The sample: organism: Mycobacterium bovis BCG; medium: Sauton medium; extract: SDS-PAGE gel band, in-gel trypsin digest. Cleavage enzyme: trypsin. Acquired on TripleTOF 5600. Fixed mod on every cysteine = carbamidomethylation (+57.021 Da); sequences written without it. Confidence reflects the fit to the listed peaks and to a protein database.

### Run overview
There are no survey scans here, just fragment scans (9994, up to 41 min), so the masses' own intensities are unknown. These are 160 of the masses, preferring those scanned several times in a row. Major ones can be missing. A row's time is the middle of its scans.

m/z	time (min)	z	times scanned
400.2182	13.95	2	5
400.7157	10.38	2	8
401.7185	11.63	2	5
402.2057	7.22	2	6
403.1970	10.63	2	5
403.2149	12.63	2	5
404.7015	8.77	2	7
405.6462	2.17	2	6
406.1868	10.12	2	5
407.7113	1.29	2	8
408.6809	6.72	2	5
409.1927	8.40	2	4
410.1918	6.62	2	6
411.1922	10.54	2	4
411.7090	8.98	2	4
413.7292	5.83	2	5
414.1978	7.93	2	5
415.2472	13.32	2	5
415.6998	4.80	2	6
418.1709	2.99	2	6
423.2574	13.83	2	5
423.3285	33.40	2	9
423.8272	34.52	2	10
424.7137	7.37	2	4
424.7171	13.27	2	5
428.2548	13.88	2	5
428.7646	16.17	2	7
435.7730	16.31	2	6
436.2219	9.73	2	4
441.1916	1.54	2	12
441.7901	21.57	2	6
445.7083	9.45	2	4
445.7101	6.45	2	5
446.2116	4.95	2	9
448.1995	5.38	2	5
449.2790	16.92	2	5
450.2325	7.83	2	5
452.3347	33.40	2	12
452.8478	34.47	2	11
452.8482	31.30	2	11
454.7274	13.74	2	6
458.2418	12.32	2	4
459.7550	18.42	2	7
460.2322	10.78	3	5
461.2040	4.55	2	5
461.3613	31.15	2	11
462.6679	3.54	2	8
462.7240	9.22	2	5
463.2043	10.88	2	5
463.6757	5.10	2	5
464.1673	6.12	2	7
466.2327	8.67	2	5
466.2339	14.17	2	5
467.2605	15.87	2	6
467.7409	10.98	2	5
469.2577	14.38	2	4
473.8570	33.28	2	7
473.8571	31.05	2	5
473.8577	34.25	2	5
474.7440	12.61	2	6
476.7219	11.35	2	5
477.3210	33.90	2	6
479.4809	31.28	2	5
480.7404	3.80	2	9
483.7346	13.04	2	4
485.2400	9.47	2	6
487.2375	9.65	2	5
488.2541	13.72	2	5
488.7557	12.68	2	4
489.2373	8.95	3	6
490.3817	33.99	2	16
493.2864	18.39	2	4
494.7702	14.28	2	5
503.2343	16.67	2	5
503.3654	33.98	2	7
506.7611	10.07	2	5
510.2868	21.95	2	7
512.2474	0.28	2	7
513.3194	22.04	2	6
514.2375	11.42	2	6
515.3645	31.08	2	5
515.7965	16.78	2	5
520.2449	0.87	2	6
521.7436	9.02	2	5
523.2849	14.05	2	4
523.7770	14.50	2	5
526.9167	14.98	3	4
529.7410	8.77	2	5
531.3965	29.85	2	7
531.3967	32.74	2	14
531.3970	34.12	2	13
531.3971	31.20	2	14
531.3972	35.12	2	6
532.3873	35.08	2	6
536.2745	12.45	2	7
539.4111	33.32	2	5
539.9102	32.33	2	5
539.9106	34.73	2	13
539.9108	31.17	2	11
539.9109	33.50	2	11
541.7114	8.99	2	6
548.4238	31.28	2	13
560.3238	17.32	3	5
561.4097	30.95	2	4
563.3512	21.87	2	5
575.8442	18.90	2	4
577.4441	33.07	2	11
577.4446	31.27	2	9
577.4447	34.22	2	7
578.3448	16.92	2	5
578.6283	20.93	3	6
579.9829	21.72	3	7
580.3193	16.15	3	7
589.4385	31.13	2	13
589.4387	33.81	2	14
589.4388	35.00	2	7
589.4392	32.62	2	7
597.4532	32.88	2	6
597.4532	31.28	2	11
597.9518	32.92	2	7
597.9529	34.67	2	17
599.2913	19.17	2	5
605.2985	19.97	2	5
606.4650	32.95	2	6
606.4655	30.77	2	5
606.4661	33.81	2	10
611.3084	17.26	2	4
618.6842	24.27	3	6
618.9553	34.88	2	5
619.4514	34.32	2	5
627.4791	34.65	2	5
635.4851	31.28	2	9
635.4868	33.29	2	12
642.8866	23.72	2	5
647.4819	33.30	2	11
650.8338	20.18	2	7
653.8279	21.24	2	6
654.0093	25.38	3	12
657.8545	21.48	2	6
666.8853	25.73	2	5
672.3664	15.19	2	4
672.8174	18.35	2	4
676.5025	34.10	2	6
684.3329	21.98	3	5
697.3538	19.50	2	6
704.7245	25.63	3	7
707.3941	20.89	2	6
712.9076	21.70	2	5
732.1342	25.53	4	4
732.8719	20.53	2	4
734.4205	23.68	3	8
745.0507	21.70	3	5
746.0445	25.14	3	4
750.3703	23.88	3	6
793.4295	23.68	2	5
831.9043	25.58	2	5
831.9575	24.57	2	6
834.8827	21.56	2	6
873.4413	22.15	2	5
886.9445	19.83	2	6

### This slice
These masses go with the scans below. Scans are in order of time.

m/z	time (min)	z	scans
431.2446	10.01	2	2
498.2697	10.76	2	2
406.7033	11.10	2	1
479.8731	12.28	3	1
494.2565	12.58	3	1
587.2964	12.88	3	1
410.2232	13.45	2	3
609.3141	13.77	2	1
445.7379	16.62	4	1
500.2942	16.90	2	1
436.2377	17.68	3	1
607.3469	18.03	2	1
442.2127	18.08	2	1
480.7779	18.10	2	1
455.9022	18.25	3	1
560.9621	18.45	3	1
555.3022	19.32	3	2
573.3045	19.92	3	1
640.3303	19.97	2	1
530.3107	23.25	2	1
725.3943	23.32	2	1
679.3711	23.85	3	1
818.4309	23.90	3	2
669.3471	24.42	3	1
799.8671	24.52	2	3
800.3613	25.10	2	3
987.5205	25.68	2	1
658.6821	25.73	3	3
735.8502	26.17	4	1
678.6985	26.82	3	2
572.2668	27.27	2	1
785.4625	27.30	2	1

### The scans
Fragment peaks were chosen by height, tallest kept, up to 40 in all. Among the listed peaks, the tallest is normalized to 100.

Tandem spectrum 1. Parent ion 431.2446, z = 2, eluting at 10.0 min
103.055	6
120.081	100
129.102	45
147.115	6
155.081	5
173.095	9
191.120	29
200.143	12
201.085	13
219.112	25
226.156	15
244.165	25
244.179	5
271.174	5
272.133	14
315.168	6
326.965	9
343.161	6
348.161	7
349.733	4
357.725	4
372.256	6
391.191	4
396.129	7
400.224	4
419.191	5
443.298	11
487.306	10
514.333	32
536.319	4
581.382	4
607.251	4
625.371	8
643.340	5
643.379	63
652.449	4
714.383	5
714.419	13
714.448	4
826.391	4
Possible sequences:
#1 FAEAAKPK (confidence 99%)
Marked peaks:
ion	m/z
y1	147.115
y2	244.165
y3	372.256
y4	443.298
y5	514.333
y6	643.379
y7	714.419
b2	219.112
b3	348.161
b4	419.191
y1-H2O	129.102
y2-H2O	226.156
y6-H2O	625.371
a2	191.120
a4	391.191
int AE-CO	173.095
int AK	200.143
int AE	201.085
int AAK	271.174
int AEAA	343.161
int EAAK	400.224
imm. F	120.081

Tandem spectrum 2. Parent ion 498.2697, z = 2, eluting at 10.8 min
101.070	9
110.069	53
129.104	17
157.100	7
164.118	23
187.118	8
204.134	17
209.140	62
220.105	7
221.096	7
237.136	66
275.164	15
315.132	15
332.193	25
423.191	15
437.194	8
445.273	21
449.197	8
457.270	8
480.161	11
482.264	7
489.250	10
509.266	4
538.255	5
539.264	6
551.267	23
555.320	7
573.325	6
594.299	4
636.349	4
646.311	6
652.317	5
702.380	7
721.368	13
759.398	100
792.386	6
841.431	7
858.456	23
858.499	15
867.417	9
Possible sequences:
#1 HVGEQLGAGK (confidence 90%)
Marked peaks:
ion	m/z
y2	204.134
y3	275.164
y4	332.193
y5	445.273
y6	573.325
y7	702.380
y8	759.398
y9	858.456
b2	237.136
b4	423.191
b5	551.267
b7	721.368
b8	792.386
y1-H2O	129.104
y9-NH3	841.431
b6-H2O	646.311
a2	209.140
p-H2O++	489.250
int VG	157.100
int GEQ	315.132
imm. Q	101.070
imm. H	110.069

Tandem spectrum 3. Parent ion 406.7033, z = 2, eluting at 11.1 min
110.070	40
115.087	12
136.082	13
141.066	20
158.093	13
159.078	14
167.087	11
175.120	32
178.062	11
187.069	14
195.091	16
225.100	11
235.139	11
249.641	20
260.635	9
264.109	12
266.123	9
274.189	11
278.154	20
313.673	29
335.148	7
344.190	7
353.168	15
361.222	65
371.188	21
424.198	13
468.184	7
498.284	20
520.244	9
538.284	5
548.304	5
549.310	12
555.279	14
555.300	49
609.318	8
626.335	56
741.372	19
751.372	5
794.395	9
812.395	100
Possible sequences:
#1 ADAGHSVR (confidence 99%)
Marked peaks:
ion	m/z
y1	175.120
y2	274.189
y3	361.222
y4	498.284
y4++	249.641
y5	555.300
y5++	278.154
y6	626.335
y6++	313.673
y7	741.372
y7++	371.188
b2	187.069
y1-NH3	158.093
y3-NH3	344.190
y5-NH3	538.284
y6-NH3	609.318
a2	159.078
p	812.395
int GH	195.091
int HS	225.100
int AGH	266.123
imm. H	110.070

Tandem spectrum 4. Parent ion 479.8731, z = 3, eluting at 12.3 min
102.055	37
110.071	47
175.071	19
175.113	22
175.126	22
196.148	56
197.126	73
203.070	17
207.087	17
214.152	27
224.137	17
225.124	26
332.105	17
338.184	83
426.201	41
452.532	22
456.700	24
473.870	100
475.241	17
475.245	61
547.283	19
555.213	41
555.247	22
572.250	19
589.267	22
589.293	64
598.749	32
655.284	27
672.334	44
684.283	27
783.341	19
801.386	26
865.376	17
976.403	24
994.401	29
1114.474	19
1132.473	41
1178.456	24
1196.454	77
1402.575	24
Possible sequences:
#1 QLSDEEM(+15.99)NHYR (confidence 99%)
Marked peaks:
ion	m/z
y1	175.113
y2	338.184
y3	475.241
y4	589.293
y6	865.376
y7	994.401
y8++	555.213
y9	1196.454
y9++	598.749
y10++	655.284
y4-NH3	572.250
y7-H2O	976.403
y9-CH4SO	1132.473
y9-H2O	1178.456
b2-H2O	224.137
b2-NH3	225.124
b4-H2O	426.201
b5-H2O	555.247
b6-H2O	684.283
a2	214.152
p-H2O+++	473.870
int SD-CO	175.071
int SD	203.070
int SDE	332.105
imm. E	102.055
imm. H	110.071

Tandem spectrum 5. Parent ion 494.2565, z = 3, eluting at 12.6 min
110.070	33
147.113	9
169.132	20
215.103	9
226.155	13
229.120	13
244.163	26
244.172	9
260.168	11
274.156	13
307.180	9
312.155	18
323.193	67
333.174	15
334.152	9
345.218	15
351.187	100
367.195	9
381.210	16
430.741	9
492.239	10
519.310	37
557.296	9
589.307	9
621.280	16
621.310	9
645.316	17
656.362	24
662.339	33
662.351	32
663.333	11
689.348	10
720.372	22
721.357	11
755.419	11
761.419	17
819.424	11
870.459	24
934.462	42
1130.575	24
Possible sequences:
#1 RGHPVDVVEM(+15.99)TPK (confidence 99%)
Marked peaks:
ion	m/z
y1	147.113
y2	244.163
y3	345.218
y4	492.239
y5	621.280
y6	720.372
y7	819.424
y8	934.462
y10	1130.575
b3	351.187
b5++	274.156
b6	662.339
b7	761.419
b7++	381.210
b8++	430.741
y2-H2O	226.155
y6-CH4SO	656.362
y7-CH4SO	755.419
y8-CH4SO	870.459
y10-NH3++	557.296
b3-H2O	333.174
b3-NH3	334.152
b6-NH3	645.316
a3	323.193
int VD	215.103
int VE	229.120
int PVD	312.155
imm. H	110.070
b6 iso1	663.333

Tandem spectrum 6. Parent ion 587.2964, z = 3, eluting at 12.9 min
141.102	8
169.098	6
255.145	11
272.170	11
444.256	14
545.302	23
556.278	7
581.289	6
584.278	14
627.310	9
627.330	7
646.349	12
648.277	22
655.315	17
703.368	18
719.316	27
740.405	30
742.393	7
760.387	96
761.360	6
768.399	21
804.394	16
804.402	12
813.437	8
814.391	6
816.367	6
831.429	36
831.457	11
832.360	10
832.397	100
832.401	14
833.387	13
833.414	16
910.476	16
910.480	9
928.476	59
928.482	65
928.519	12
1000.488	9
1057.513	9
Possible sequences:
#1 ASM(+15.99)RGEALPAGGTTATPR (confidence 99%)
Marked peaks:
ion	m/z
y2	272.170
y4	444.256
y5	545.302
y6	646.349
y7	703.368
y8	760.387
y9	831.429
y10	928.482
b6	648.277
b7	719.316
b8	832.397
b10	1000.488
b11	1057.513
y2-NH3	255.145
y8-H2O	742.393
y10-H2O	910.476
b6-CH4SO	584.278
b7-CH4SO	655.315
b8-CH4SO	768.399
b8-H2O	814.391
a8	804.402
p-H2O+++	581.289
int PA-CO	141.102
int PA	169.098
b8 iso1	833.387
b8 iso1	833.414

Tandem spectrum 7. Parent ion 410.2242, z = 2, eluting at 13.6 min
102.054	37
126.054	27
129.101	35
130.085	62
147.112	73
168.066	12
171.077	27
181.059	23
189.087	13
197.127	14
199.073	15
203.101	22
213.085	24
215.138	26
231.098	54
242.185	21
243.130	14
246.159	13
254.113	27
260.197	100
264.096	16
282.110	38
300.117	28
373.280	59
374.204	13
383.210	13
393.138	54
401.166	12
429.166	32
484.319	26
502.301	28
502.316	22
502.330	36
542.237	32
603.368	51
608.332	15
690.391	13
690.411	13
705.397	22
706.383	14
Possible sequences:
#1 ESTEILK (confidence 99%)
Marked peaks:
ion	m/z
y1	147.112
y2	260.197
y3	373.280
y4	502.330
y5	603.368
y6	690.411
y1-H2O	129.101
y1-NH3	130.085
y2-H2O	242.185
y4-H2O	484.319
b2-H2O	199.073
b3-H2O	300.117
b4-H2O	429.166
b5-H2O	542.237
a1	102.054
a2	189.087
int TE-CO	203.101
int TE-H2O	213.085
int EI-CO	215.138
int TE	231.098
int EI	243.130

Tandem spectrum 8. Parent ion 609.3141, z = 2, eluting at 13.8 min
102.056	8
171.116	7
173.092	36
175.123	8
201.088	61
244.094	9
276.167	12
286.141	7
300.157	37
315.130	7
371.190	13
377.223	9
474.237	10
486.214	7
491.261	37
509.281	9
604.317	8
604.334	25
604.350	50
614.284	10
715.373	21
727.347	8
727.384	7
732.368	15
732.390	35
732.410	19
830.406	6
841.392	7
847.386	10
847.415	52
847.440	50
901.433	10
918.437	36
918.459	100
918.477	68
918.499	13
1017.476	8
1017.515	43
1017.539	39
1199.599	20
Possible sequences:
#1 AEVADQINTTR (confidence 90%)
Marked peaks:
ion	m/z
y1	175.123
y2	276.167
y3	377.223
y4	491.261
y5	604.334
y6	732.410
y7	847.415
y8	918.459
y9	1017.539
y9++	509.281
b2	201.088
b3	300.157
b4	371.190
b5	486.214
b6	614.284
b7	727.347
b8	841.392
y4-NH3	474.237
y6-NH3	715.373
y7-NH3	830.406
y8-NH3	901.433
a2	173.092
int VA	171.116
int DQ	244.094
int VAD	286.141
int ADQ	315.130
imm. E	102.056

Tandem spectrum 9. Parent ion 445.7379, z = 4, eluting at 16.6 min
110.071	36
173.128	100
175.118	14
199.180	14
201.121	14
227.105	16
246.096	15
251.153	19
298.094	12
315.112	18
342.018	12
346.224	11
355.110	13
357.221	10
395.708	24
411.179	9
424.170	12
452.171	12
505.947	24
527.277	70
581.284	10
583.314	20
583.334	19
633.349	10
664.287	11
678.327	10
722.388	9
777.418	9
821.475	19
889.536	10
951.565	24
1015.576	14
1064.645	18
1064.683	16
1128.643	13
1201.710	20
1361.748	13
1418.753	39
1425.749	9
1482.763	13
Possible sequences:
#1 SLPGCHLLVRPEVM(+15.99)R (confidence 99%)
Marked peaks:
ion	m/z
y1	175.118
y8	1015.576
y9	1128.643
y10++	633.349
y11	1425.749
y12	1482.763
y13+++	527.277
y13++++	395.708
b2	201.121
y3-CH4SO	357.221
y5-CH4SO	583.314
y8-CH4SO	951.565
y9-CH4SO	1064.645
y10-CH4SO	1201.710
y11-CH4SO	1361.748
y12-CH4SO	1418.753
a2	173.128
int PGC	315.112
int CHL	411.179
int PGCH	452.171
int PGCHLL	678.327
imm. H	110.071

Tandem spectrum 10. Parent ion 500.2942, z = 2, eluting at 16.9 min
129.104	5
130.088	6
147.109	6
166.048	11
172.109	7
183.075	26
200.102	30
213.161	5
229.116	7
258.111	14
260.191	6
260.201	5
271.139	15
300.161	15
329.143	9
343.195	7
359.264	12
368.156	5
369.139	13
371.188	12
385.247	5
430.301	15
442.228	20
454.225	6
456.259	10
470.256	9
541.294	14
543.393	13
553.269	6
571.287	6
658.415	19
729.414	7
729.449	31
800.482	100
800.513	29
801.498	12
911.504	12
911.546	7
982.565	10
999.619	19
Possible sequences:
#1 AQAADIAVLK (confidence 99%)
Marked peaks:
ion	m/z
y1	147.109
y2	260.201
y3	359.264
y4	430.301
y5	543.393
y6	658.415
y7	729.449
y8	800.482
b2	200.102
b3	271.139
y1-H2O	129.104
y1-NH3	130.088
y9-NH3	911.504
y9-NH3++	456.259
b2-NH3	183.075
b6-NH3	553.269
a2	172.109
int VL	213.161
int DI	229.116
int AAD	258.111
int AADI	371.188
y8 iso1	801.498

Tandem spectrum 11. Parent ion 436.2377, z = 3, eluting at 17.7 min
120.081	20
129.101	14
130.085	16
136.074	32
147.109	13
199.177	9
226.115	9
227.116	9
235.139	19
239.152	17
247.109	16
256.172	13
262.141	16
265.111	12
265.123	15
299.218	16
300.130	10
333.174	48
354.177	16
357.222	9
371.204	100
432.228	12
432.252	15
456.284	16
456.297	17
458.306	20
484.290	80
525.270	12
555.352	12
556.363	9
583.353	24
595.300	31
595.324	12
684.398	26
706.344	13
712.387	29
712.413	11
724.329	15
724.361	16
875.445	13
Possible sequences:
#1 VRDIVEYVADK (confidence 99%)
Marked peaks:
ion	m/z
y1	147.109
y2	262.141
y3	333.174
y4	432.252
y5	595.300
y6	724.361
b2	256.172
b3	371.204
b4	484.290
b5	583.353
b6	712.387
b7	875.445
y1-H2O	129.101
y1-NH3	130.085
y6-H2O	706.344
y10-H2O++	595.324
b2-NH3	239.152
b2-NH3++	120.081
b3-NH3	354.177
a4	456.284
a5	555.352
a6	684.398
imm. Y	136.074
a5 iso1	556.363

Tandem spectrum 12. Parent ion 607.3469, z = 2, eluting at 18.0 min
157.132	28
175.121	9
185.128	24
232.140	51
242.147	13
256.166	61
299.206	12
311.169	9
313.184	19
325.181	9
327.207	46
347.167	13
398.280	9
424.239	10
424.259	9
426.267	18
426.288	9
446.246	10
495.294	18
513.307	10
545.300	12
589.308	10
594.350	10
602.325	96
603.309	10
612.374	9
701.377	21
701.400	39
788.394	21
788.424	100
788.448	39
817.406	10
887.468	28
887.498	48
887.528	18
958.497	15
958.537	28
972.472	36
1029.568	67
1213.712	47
Possible sequences:
#1 AIAAVSVGVVDGR (confidence 99%)
Marked peaks:
ion	m/z
y1	175.121
y2	232.140
y3	347.167
y4	446.246
y5	545.300
y6	602.325
y7	701.400
y8	788.424
y9	887.498
y10	958.537
y11	1029.568
b2	185.128
b3	256.166
b4	327.207
b5	426.267
b6	513.307
b7	612.374
b6-H2O	495.294
b7-H2O	594.350
a2	157.132
a4	299.206
a5	398.280
int AAV	242.147

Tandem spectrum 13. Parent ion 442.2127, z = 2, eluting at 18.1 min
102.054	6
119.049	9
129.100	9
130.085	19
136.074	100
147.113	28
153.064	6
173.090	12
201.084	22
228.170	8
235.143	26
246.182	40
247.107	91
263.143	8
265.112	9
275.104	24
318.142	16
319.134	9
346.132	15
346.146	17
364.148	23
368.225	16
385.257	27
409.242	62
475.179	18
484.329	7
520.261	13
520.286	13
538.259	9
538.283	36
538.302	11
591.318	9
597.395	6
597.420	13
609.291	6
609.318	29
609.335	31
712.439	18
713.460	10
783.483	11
Possible sequences:
#1 (-17.03)-QYAEYVK (confidence 99%)
Marked peaks:
ion	m/z
y1	147.113
y2	246.182
y3	409.242
y4	538.283
y5	609.318
b2	275.104
b3	346.146
b4	475.179
y1-H2O	129.100
y1-NH3	130.085
y2-H2O	228.170
y4-H2O	520.286
y5-H2O	591.318
a2	247.107
a3	318.142
int AE-CO	173.090
int AE	201.084
int YV-CO	235.143
int YV	263.143
int YAE	364.148
imm. E	102.054
imm. Y	136.074

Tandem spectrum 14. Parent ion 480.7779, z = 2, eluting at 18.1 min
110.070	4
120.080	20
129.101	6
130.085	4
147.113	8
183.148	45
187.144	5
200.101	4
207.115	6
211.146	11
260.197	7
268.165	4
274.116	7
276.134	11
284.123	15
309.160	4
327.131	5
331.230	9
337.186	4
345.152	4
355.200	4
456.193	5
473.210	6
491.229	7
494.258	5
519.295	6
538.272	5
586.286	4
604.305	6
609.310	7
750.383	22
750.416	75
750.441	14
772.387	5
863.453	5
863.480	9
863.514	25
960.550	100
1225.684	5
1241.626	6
Possible sequences:
#1 PIGSFQALK (confidence 99%)
Marked peaks:
ion	m/z
y1	147.113
y2	260.197
y3	331.230
y7	750.416
y8	863.514
b2	211.146
b3	268.165
b4	355.200
y1-H2O	129.101
y1-NH3	130.085
b4-H2O	337.186
a2	183.148
p	960.550
int QA	200.101
int FQ	276.134
imm. F	120.080

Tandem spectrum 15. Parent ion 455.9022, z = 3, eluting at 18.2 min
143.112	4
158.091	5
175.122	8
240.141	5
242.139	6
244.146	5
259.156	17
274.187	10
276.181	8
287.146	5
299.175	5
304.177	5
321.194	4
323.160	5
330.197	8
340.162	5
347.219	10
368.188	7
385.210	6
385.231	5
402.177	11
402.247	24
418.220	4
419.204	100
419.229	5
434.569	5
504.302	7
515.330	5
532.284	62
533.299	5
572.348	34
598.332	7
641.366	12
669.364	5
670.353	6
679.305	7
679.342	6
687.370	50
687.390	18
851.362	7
Possible sequences:
#1 RFDLM(+15.99)N(+0.98)GIQVR (confidence 99%)
Marked peaks:
ion	m/z
y1	175.122
y2	274.187
y3	402.247
y4	515.330
y5	572.348
y6	687.370
b2	304.177
b3	419.204
b4	532.284
b5	679.305
b5++	340.162
b7	851.362
y1-NH3	158.091
y3-NH3	385.210
y6-NH3	670.353
b2-NH3	287.146
b3-NH3	402.177
a2	276.181
p-CH4SO+++	434.569
int GIQ	299.175

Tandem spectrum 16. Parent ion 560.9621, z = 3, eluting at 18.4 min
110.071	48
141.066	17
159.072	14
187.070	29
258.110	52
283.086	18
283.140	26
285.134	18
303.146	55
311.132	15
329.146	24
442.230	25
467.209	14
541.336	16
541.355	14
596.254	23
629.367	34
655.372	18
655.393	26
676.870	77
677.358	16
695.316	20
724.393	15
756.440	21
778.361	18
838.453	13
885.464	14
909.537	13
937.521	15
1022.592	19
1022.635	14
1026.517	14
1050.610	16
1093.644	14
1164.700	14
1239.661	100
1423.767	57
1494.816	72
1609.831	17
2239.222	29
Possible sequences: unidentified

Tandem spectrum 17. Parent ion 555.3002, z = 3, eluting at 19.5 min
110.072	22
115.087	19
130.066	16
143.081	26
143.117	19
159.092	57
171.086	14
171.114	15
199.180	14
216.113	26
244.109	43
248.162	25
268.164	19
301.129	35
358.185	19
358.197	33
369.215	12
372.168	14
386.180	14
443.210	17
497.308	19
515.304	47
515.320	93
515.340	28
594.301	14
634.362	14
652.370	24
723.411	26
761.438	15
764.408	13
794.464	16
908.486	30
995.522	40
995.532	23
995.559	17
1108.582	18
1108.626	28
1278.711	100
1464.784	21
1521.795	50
Possible sequences:
#1 AAGWGIISNAAHPGLTK (confidence 99%)
Marked peaks:
ion	m/z
y2	248.162
y5	515.320
y6	652.370
y7	723.411
y8	794.464
y9	908.486
y10	995.522
y11	1108.626
y13	1278.711
y14	1464.784
y15	1521.795
y15++	761.438
b2	143.081
b4	386.180
b5	443.210
y5-H2O	497.308
y6-H2O	634.362
a2	115.087
a4	358.185
int GI-CO	143.117
int GI	171.114
int GW-CO	216.113
int GW	244.109
int PGL	268.164
int GWG	301.129
int PGLT	369.215
int AGWG	372.168
imm. H	110.072
imm. W	159.092

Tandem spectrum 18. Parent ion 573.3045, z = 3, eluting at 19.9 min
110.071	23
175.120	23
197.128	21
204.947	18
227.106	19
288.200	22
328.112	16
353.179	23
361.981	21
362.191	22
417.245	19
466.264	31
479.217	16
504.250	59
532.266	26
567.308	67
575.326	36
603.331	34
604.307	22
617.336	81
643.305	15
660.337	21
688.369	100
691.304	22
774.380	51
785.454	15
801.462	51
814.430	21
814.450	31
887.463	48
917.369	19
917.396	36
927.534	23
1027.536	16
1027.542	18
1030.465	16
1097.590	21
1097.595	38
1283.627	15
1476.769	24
Possible sequences: none found

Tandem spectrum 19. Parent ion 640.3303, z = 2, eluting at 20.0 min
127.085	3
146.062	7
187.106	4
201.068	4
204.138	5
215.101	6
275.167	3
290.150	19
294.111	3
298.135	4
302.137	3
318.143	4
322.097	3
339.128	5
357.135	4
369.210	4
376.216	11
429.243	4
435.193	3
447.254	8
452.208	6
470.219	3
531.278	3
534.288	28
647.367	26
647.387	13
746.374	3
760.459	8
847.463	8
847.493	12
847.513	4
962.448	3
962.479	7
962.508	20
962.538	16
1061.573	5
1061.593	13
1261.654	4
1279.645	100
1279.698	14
Possible sequences:
#1 W(+31.99)VDSLLSATAGK (confidence 90%)
Marked peaks:
ion	m/z
y2	204.138
y3	275.167
y4	376.216
y5	447.254
y6	534.288
y7	647.367
y8	760.459
y9	847.493
y10	962.508
y11	1061.593
y11++	531.278
b2	318.143
b6	746.374
y2-NH3	187.106
y5-H2O	429.243
a2	290.150
p	1279.645
int VD	215.101
int VDS	302.137

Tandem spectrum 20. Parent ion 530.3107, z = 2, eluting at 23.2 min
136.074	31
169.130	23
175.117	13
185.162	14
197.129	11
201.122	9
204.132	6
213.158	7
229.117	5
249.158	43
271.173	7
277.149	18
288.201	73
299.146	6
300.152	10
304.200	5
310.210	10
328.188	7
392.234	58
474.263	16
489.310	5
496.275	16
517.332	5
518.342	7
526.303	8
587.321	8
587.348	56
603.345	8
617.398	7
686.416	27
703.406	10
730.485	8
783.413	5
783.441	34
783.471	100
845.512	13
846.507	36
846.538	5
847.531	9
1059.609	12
Possible sequences:
#1 YLPVLADLR (confidence 99%)
Marked peaks:
ion	m/z
y1	175.117
y2	288.201
y4	474.263
y5	587.348
y6	686.416
y7	783.471
y7++	392.234
b2	277.149
y2-NH3	271.173
a2	249.158
p	1059.609
int PV-CO	169.130
int VL-CO	185.162
int PV	197.129
int DL-CO	201.122
int VL	213.158
int DL	229.117
int LAD	300.152
int LPV	310.210
int PVLAD	496.275
imm. Y	136.074

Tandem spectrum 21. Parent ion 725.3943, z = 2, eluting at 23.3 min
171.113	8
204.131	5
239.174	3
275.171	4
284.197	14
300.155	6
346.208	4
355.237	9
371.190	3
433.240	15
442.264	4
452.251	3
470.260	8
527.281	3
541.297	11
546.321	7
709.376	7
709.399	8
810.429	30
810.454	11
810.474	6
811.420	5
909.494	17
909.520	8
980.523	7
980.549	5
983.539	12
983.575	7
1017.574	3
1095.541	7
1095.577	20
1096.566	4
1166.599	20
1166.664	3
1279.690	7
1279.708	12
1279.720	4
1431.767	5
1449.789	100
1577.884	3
Possible sequences:
#1 VALADAVTYLSAAGK (confidence 90%)
Marked peaks:
ion	m/z
y2	204.131
y3	275.171
y4	346.208
y5	433.240
y6	546.321
y7	709.399
y8	810.429
y9	909.494
y10	980.549
y11	1095.577
y12	1166.599
y13	1279.690
b2	171.113
b3	284.197
b4	355.237
b5	470.260
b6	541.297
b10	1017.574
b5-H2O	452.251
a5	442.264
p	1449.789
int LAD	300.155
int ALAD	371.190
y8 iso1	811.420
y11 iso1	1096.566

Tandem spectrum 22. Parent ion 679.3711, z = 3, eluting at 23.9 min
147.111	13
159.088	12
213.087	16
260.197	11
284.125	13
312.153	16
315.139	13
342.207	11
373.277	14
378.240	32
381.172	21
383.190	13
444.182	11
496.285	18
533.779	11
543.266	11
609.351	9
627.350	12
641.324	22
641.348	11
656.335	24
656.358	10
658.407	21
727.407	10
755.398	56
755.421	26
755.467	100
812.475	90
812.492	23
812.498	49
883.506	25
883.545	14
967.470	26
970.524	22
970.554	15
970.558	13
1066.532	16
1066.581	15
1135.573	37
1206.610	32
Possible sequences:
#1 LVWQEVPDVSAGPGEVLIK (confidence 99%)
Marked peaks:
ion	m/z
y1	147.111
y2	260.197
y3	373.277
y6	658.407
y7	755.467
y7++	378.240
y8	812.492
y9	883.506
y10	970.558
y13++	641.348
y15++	755.421
b5	656.335
b6	755.398
b8	967.470
b9	1066.581
b10-H2O	1135.573
b11-H2O	1206.610
a6	727.407
int PD	213.087
int PGE	284.125
int VPD	312.153
int WQ	315.139
int PGEV	383.190
int WQE	444.182
int PGEVLI	609.351
imm. W	159.088

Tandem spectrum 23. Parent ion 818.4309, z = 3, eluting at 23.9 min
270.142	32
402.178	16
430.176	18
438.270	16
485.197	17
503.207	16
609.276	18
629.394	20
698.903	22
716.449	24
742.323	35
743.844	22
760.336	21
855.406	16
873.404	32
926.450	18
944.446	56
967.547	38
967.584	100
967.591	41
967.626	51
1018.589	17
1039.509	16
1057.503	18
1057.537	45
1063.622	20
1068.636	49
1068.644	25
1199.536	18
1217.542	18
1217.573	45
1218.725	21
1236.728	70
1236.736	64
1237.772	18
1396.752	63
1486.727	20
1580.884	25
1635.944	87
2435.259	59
Possible sequences:
#1 TAGSGEAWLAICPATPQLVQVGVK (confidence 90%)
Marked peaks:
ion	m/z
y6	629.394
y9	967.591
y10	1068.644
y12	1236.728
y13	1396.752
y13++	698.903
y15	1580.884
b6	503.207
b8	760.336
b9	873.404
b10	944.446
b11	1057.537
b12	1217.573
b15	1486.727
y12-H2O	1218.725
y18-NH3++	967.547
b6-H2O	485.197
b8-H2O	742.323
b9-H2O	855.406
b10-H2O	926.450
b11-H2O	1039.509
b12-H2O	1199.536
int PAT	270.142
int CPAT	430.176
int PQLV	438.270

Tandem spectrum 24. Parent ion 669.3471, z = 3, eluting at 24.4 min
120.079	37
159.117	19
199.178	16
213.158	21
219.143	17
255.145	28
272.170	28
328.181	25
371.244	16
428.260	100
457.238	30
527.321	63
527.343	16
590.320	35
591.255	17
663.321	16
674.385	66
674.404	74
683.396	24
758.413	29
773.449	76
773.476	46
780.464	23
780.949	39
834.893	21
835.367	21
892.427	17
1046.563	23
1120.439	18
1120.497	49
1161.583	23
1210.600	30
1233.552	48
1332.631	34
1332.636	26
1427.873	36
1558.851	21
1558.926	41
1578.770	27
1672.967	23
Possible sequences:
#1 LVDLSDAGM(+31.99)EGIVFVGVPR (confidence 80%)
#2 none of these (confidence 20%)
Marked peaks:
ion	m/z
y2	272.170
y3	371.244
y4	428.260
y5	527.321
y6	674.404
y7	773.476
b2	213.158
b3	328.181
b11	1120.497
b12	1233.552
b13	1332.636
b15	1578.770
y2-NH3	255.145
p-H2O+++	663.321
imm. F	120.079

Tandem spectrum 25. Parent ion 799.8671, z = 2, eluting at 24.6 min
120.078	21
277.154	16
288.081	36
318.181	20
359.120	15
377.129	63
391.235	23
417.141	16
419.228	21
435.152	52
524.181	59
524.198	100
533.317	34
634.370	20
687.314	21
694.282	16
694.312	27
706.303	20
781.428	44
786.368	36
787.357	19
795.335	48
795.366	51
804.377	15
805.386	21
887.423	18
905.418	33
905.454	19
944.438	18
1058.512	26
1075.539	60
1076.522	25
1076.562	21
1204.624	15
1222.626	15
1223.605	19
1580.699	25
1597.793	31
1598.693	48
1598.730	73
Possible sequences:
#1 AVFENGSVTGLFDGDA (confidence 90%)
Marked peaks:
ion	m/z
y4	377.129
y5	524.198
y7	694.312
y8	795.366
b3	318.181
b8	804.377
b9	905.454
b11	1075.539
b12	1222.626
y4-H2O	359.120
b7-H2O	687.314
b8-H2O	786.368
b8-NH3	787.357
b9-H2O	887.423
b10-H2O	944.438
b11-NH3	1058.512
b12-H2O	1204.624
p	1598.730
int DGD	288.081
int TGLF	419.228
int FDGD	435.152
imm. F	120.078

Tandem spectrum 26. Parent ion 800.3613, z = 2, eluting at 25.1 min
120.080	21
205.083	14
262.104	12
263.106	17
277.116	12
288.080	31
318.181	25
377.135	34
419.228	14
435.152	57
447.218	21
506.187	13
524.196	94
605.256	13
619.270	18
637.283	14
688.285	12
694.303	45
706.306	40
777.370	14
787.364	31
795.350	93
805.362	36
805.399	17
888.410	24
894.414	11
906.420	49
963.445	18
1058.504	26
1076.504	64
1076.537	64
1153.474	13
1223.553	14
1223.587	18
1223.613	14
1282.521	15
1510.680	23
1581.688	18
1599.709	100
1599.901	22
Compared with scan 25, the neutral mass is about 0.99 Da heavier. The peaks in common include scan 25's b3, y4, y5, y7 and y8. Moved by the same mass: scan 25's b8 to 805.362, b11 to 1076.537, b12 to 1223.587.
Possible sequences:
#1 AVFEN(+0.98)GSVTGLFDGDA (confidence 95%)
Marked peaks:
ion	m/z
y2	205.083
y3	262.104
y4	377.135
y5	524.196
y6	637.283
y7	694.303
y8	795.350
y9	894.414
y12	1153.474
y13	1282.521
b3	318.181
b4	447.218
b6	619.270
b7	706.306
b8	805.362
b9	906.420
b10	963.445
b11	1076.537
b12	1223.587
b15	1510.680
y5-H2O	506.187
b7-H2O	688.285
b8-H2O	787.364
b9-H2O	888.410
b11-H2O	1058.504
a4	419.228
a8	777.370
p	1599.709
int FD	263.106
int FE	277.116
int DGD	288.080
int FDGD	435.152
imm. F	120.080

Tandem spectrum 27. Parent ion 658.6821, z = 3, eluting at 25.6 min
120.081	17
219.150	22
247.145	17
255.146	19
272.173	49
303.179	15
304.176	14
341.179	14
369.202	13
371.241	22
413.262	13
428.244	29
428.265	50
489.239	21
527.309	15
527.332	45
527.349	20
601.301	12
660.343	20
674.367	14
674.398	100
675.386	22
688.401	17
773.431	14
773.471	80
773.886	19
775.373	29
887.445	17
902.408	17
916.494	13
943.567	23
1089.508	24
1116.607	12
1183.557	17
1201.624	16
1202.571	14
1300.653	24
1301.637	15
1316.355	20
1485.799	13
Possible sequences:
#1 LVDLSDAGMEGIVFVGVPR (confidence 90%)
Marked peaks:
ion	m/z
y2	272.173
y3	371.241
y4	428.265
y5	527.332
y6	674.398
y7	773.471
y9	943.567
b13	1300.653
y2-NH3	255.146
b12-H2O	1183.557
int VF-CO	219.150
int VF	247.145
imm. F	120.081
b13 iso1	1301.637

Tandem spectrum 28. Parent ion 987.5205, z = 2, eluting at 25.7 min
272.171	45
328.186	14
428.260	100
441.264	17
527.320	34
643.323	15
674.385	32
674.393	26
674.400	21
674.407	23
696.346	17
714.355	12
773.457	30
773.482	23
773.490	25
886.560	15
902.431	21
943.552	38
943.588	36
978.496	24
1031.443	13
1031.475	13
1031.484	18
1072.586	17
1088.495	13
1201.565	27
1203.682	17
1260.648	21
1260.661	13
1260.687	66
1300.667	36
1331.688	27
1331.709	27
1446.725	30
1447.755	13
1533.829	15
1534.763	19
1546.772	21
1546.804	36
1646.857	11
Same neutral mass as scan 27, at another charge and at about the same time. Recurring here: that scan's b13, y2, y4, y5, y6, y7 and y9.
Possible sequences:
#1 LVDLSDAGMEGIVFVGVPR (confidence 99%)
Marked peaks:
ion	m/z
y2	272.171
y4	428.260
y5	527.320
y6	674.400
y7	773.457
y8	886.560
y9	943.588
y10	1072.586
y11	1203.682
y12	1260.687
y13	1331.709
y14	1446.725
y15	1533.829
y16	1646.857
b3	328.186
b4	441.264
b6	643.323
b7	714.355
b9	902.431
b10	1031.475
b11	1088.495
b12	1201.565
b13	1300.667
b14	1447.755
b15	1546.772
b7-H2O	696.346
p-H2O++	978.496

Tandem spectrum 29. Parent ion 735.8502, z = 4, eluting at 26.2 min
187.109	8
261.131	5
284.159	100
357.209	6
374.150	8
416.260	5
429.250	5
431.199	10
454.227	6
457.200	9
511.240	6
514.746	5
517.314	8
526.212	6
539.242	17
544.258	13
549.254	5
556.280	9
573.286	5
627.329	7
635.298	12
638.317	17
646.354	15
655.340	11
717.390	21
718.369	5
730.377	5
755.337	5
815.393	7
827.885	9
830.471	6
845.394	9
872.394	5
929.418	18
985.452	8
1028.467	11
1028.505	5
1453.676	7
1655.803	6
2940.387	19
Possible sequences:
#1 VGNADVVCGGVSTANATVYM(+15.99)IDSVLM(+15.99)PPA (confidence 90%)
Marked peaks:
ion	m/z
y2	187.109
y3	284.159
y4	431.199
y5	544.258
y7	730.377
y8	845.394
b5	457.200
b6	556.280
b7	655.340
b8	815.393
b9	872.394
b10	929.418
b11	1028.467
b6-NH3	539.242
b7-NH3	638.317
b18-NH3	1655.803
p	2940.387
int M(+15.99)I	261.131
int VCGG	374.150

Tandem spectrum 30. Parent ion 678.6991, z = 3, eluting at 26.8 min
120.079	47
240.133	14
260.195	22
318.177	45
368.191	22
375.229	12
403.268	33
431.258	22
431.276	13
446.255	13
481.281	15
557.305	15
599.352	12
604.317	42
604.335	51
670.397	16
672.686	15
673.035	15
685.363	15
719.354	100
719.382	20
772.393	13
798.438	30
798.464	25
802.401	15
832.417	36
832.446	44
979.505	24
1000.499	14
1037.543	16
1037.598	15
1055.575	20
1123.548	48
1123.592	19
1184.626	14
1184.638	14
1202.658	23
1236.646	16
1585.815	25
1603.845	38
Possible sequences:
#1 IGFLPAAQLGSFLDGTADLK (confidence 99%)
Marked peaks:
ion	m/z
y2	260.195
y3	375.229
y4	446.255
y6	604.335
y7	719.354
y8	832.446
y9	979.505
y11	1123.548
y12	1236.646
y16	1603.845
y16++	802.401
b3	318.177
b4	431.258
b6	599.352
b7	670.397
b8	798.438
b11	1055.575
b12	1202.658
y16-H2O	1585.815
b11-H2O	1037.598
b12-H2O	1184.638
a4	403.268
p-H2O+++	672.686
p-NH3+++	673.035
int PAA	240.133
int PAAQ	368.191
int PAAQL	481.281
imm. F	120.079

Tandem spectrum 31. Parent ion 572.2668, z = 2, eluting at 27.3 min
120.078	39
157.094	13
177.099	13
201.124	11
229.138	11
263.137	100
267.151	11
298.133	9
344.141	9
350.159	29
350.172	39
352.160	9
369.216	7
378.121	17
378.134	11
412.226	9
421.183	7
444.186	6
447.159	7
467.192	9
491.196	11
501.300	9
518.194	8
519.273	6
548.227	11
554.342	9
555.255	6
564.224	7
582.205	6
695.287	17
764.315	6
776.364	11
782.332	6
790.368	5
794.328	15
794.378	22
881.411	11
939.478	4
Possible sequences:
#1 GFFDDLVSPF (confidence 90%)
Marked peaks:
ion	m/z
y2	263.137
y3	350.172
y8	939.478
b3	352.160
b4	467.192
b5	582.205
b6	695.287
b7	794.378
b8	881.411
b5-H2O	564.224
b7-H2O	776.364
a2	177.099
int DDL	344.141
int FDD	378.134
imm. F	120.078

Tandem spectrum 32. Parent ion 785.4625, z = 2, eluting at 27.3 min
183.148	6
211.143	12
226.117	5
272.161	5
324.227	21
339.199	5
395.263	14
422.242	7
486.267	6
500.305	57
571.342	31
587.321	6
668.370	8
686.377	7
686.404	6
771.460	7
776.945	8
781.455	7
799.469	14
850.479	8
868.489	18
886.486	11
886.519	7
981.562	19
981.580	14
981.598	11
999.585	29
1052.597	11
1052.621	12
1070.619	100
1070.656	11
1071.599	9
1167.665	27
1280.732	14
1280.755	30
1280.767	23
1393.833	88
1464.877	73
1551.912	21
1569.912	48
Possible sequences:
#1 FPQLTVLSIAPLLAS (confidence 99%)
Marked peaks:
ion	m/z
y5	500.305
y6	571.342
y8	771.460
b4	486.267
b5	587.321
b6	686.377
b7	799.469
b8	886.519
b9	999.585
b10	1070.619
b11	1167.665
b12	1280.767
b13	1393.833
b14	1464.877
y3-H2O	272.161
b6-H2O	668.370
b7-H2O	781.455
b8-H2O	868.489
b9-H2O	981.580
b10-H2O	1052.621
p-NH3++	776.945
p	1569.912
int PL-CO	183.148
int PL	211.143
int PQ	226.117
int PLL	324.227
int PQL	339.199
int IAPL	395.263

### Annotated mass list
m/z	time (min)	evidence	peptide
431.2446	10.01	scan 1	FAEAAKPK
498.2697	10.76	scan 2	HVGEQLGAGK
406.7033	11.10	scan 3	ADAGHSVR
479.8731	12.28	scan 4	QLSDEEM(+15.99)NHYR
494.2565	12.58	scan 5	RGHPVDVVEM(+15.99)TPK
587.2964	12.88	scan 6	ASM(+15.99)RGEALPAGGTTATPR
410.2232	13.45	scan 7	ESTEILK
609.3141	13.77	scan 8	AEVADQINTTR
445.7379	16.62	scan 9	SLPGCHLLVRPEVM(+15.99)R
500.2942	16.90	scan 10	AQAADIAVLK
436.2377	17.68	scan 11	VRDIVEYVADK
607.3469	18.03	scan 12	AIAAVSVGVVDGR
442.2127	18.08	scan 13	(-17.03)-QYAEYVK
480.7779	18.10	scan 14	PIGSFQALK
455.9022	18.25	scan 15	RFDLM(+15.99)N(+0.98)GIQVR
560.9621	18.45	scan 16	not assigned
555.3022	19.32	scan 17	AAGWGIISNAAHPGLTK
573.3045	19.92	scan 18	not assigned
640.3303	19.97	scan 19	W(+31.99)VDSLLSATAGK
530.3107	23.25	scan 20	YLPVLADLR
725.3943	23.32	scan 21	VALADAVTYLSAAGK
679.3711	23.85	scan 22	LVWQEVPDVSAGPGEVLIK
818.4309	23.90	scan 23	TAGSGEAWLAICPATPQLVQVGVK
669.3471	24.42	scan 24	LVDLSDAGM(+31.99)EGIVFVGVPR (uncertain)
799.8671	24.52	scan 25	AVFENGSVTGLFDGDA
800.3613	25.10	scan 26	AVFEN(+0.98)GSVTGLFDGDA
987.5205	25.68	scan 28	LVDLSDAGMEGIVFVGVPR
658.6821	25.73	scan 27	LVDLSDAGMEGIVFVGVPR
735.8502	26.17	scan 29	VGNADVVCGGVSTANATVYM(+15.99)IDSVLM(+15.99)PPA
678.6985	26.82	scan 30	IGFLPAAQLGSFLDGTADLK
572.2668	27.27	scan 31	GFFDDLVSPF
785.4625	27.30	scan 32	FPQLTVLSIAPLLAS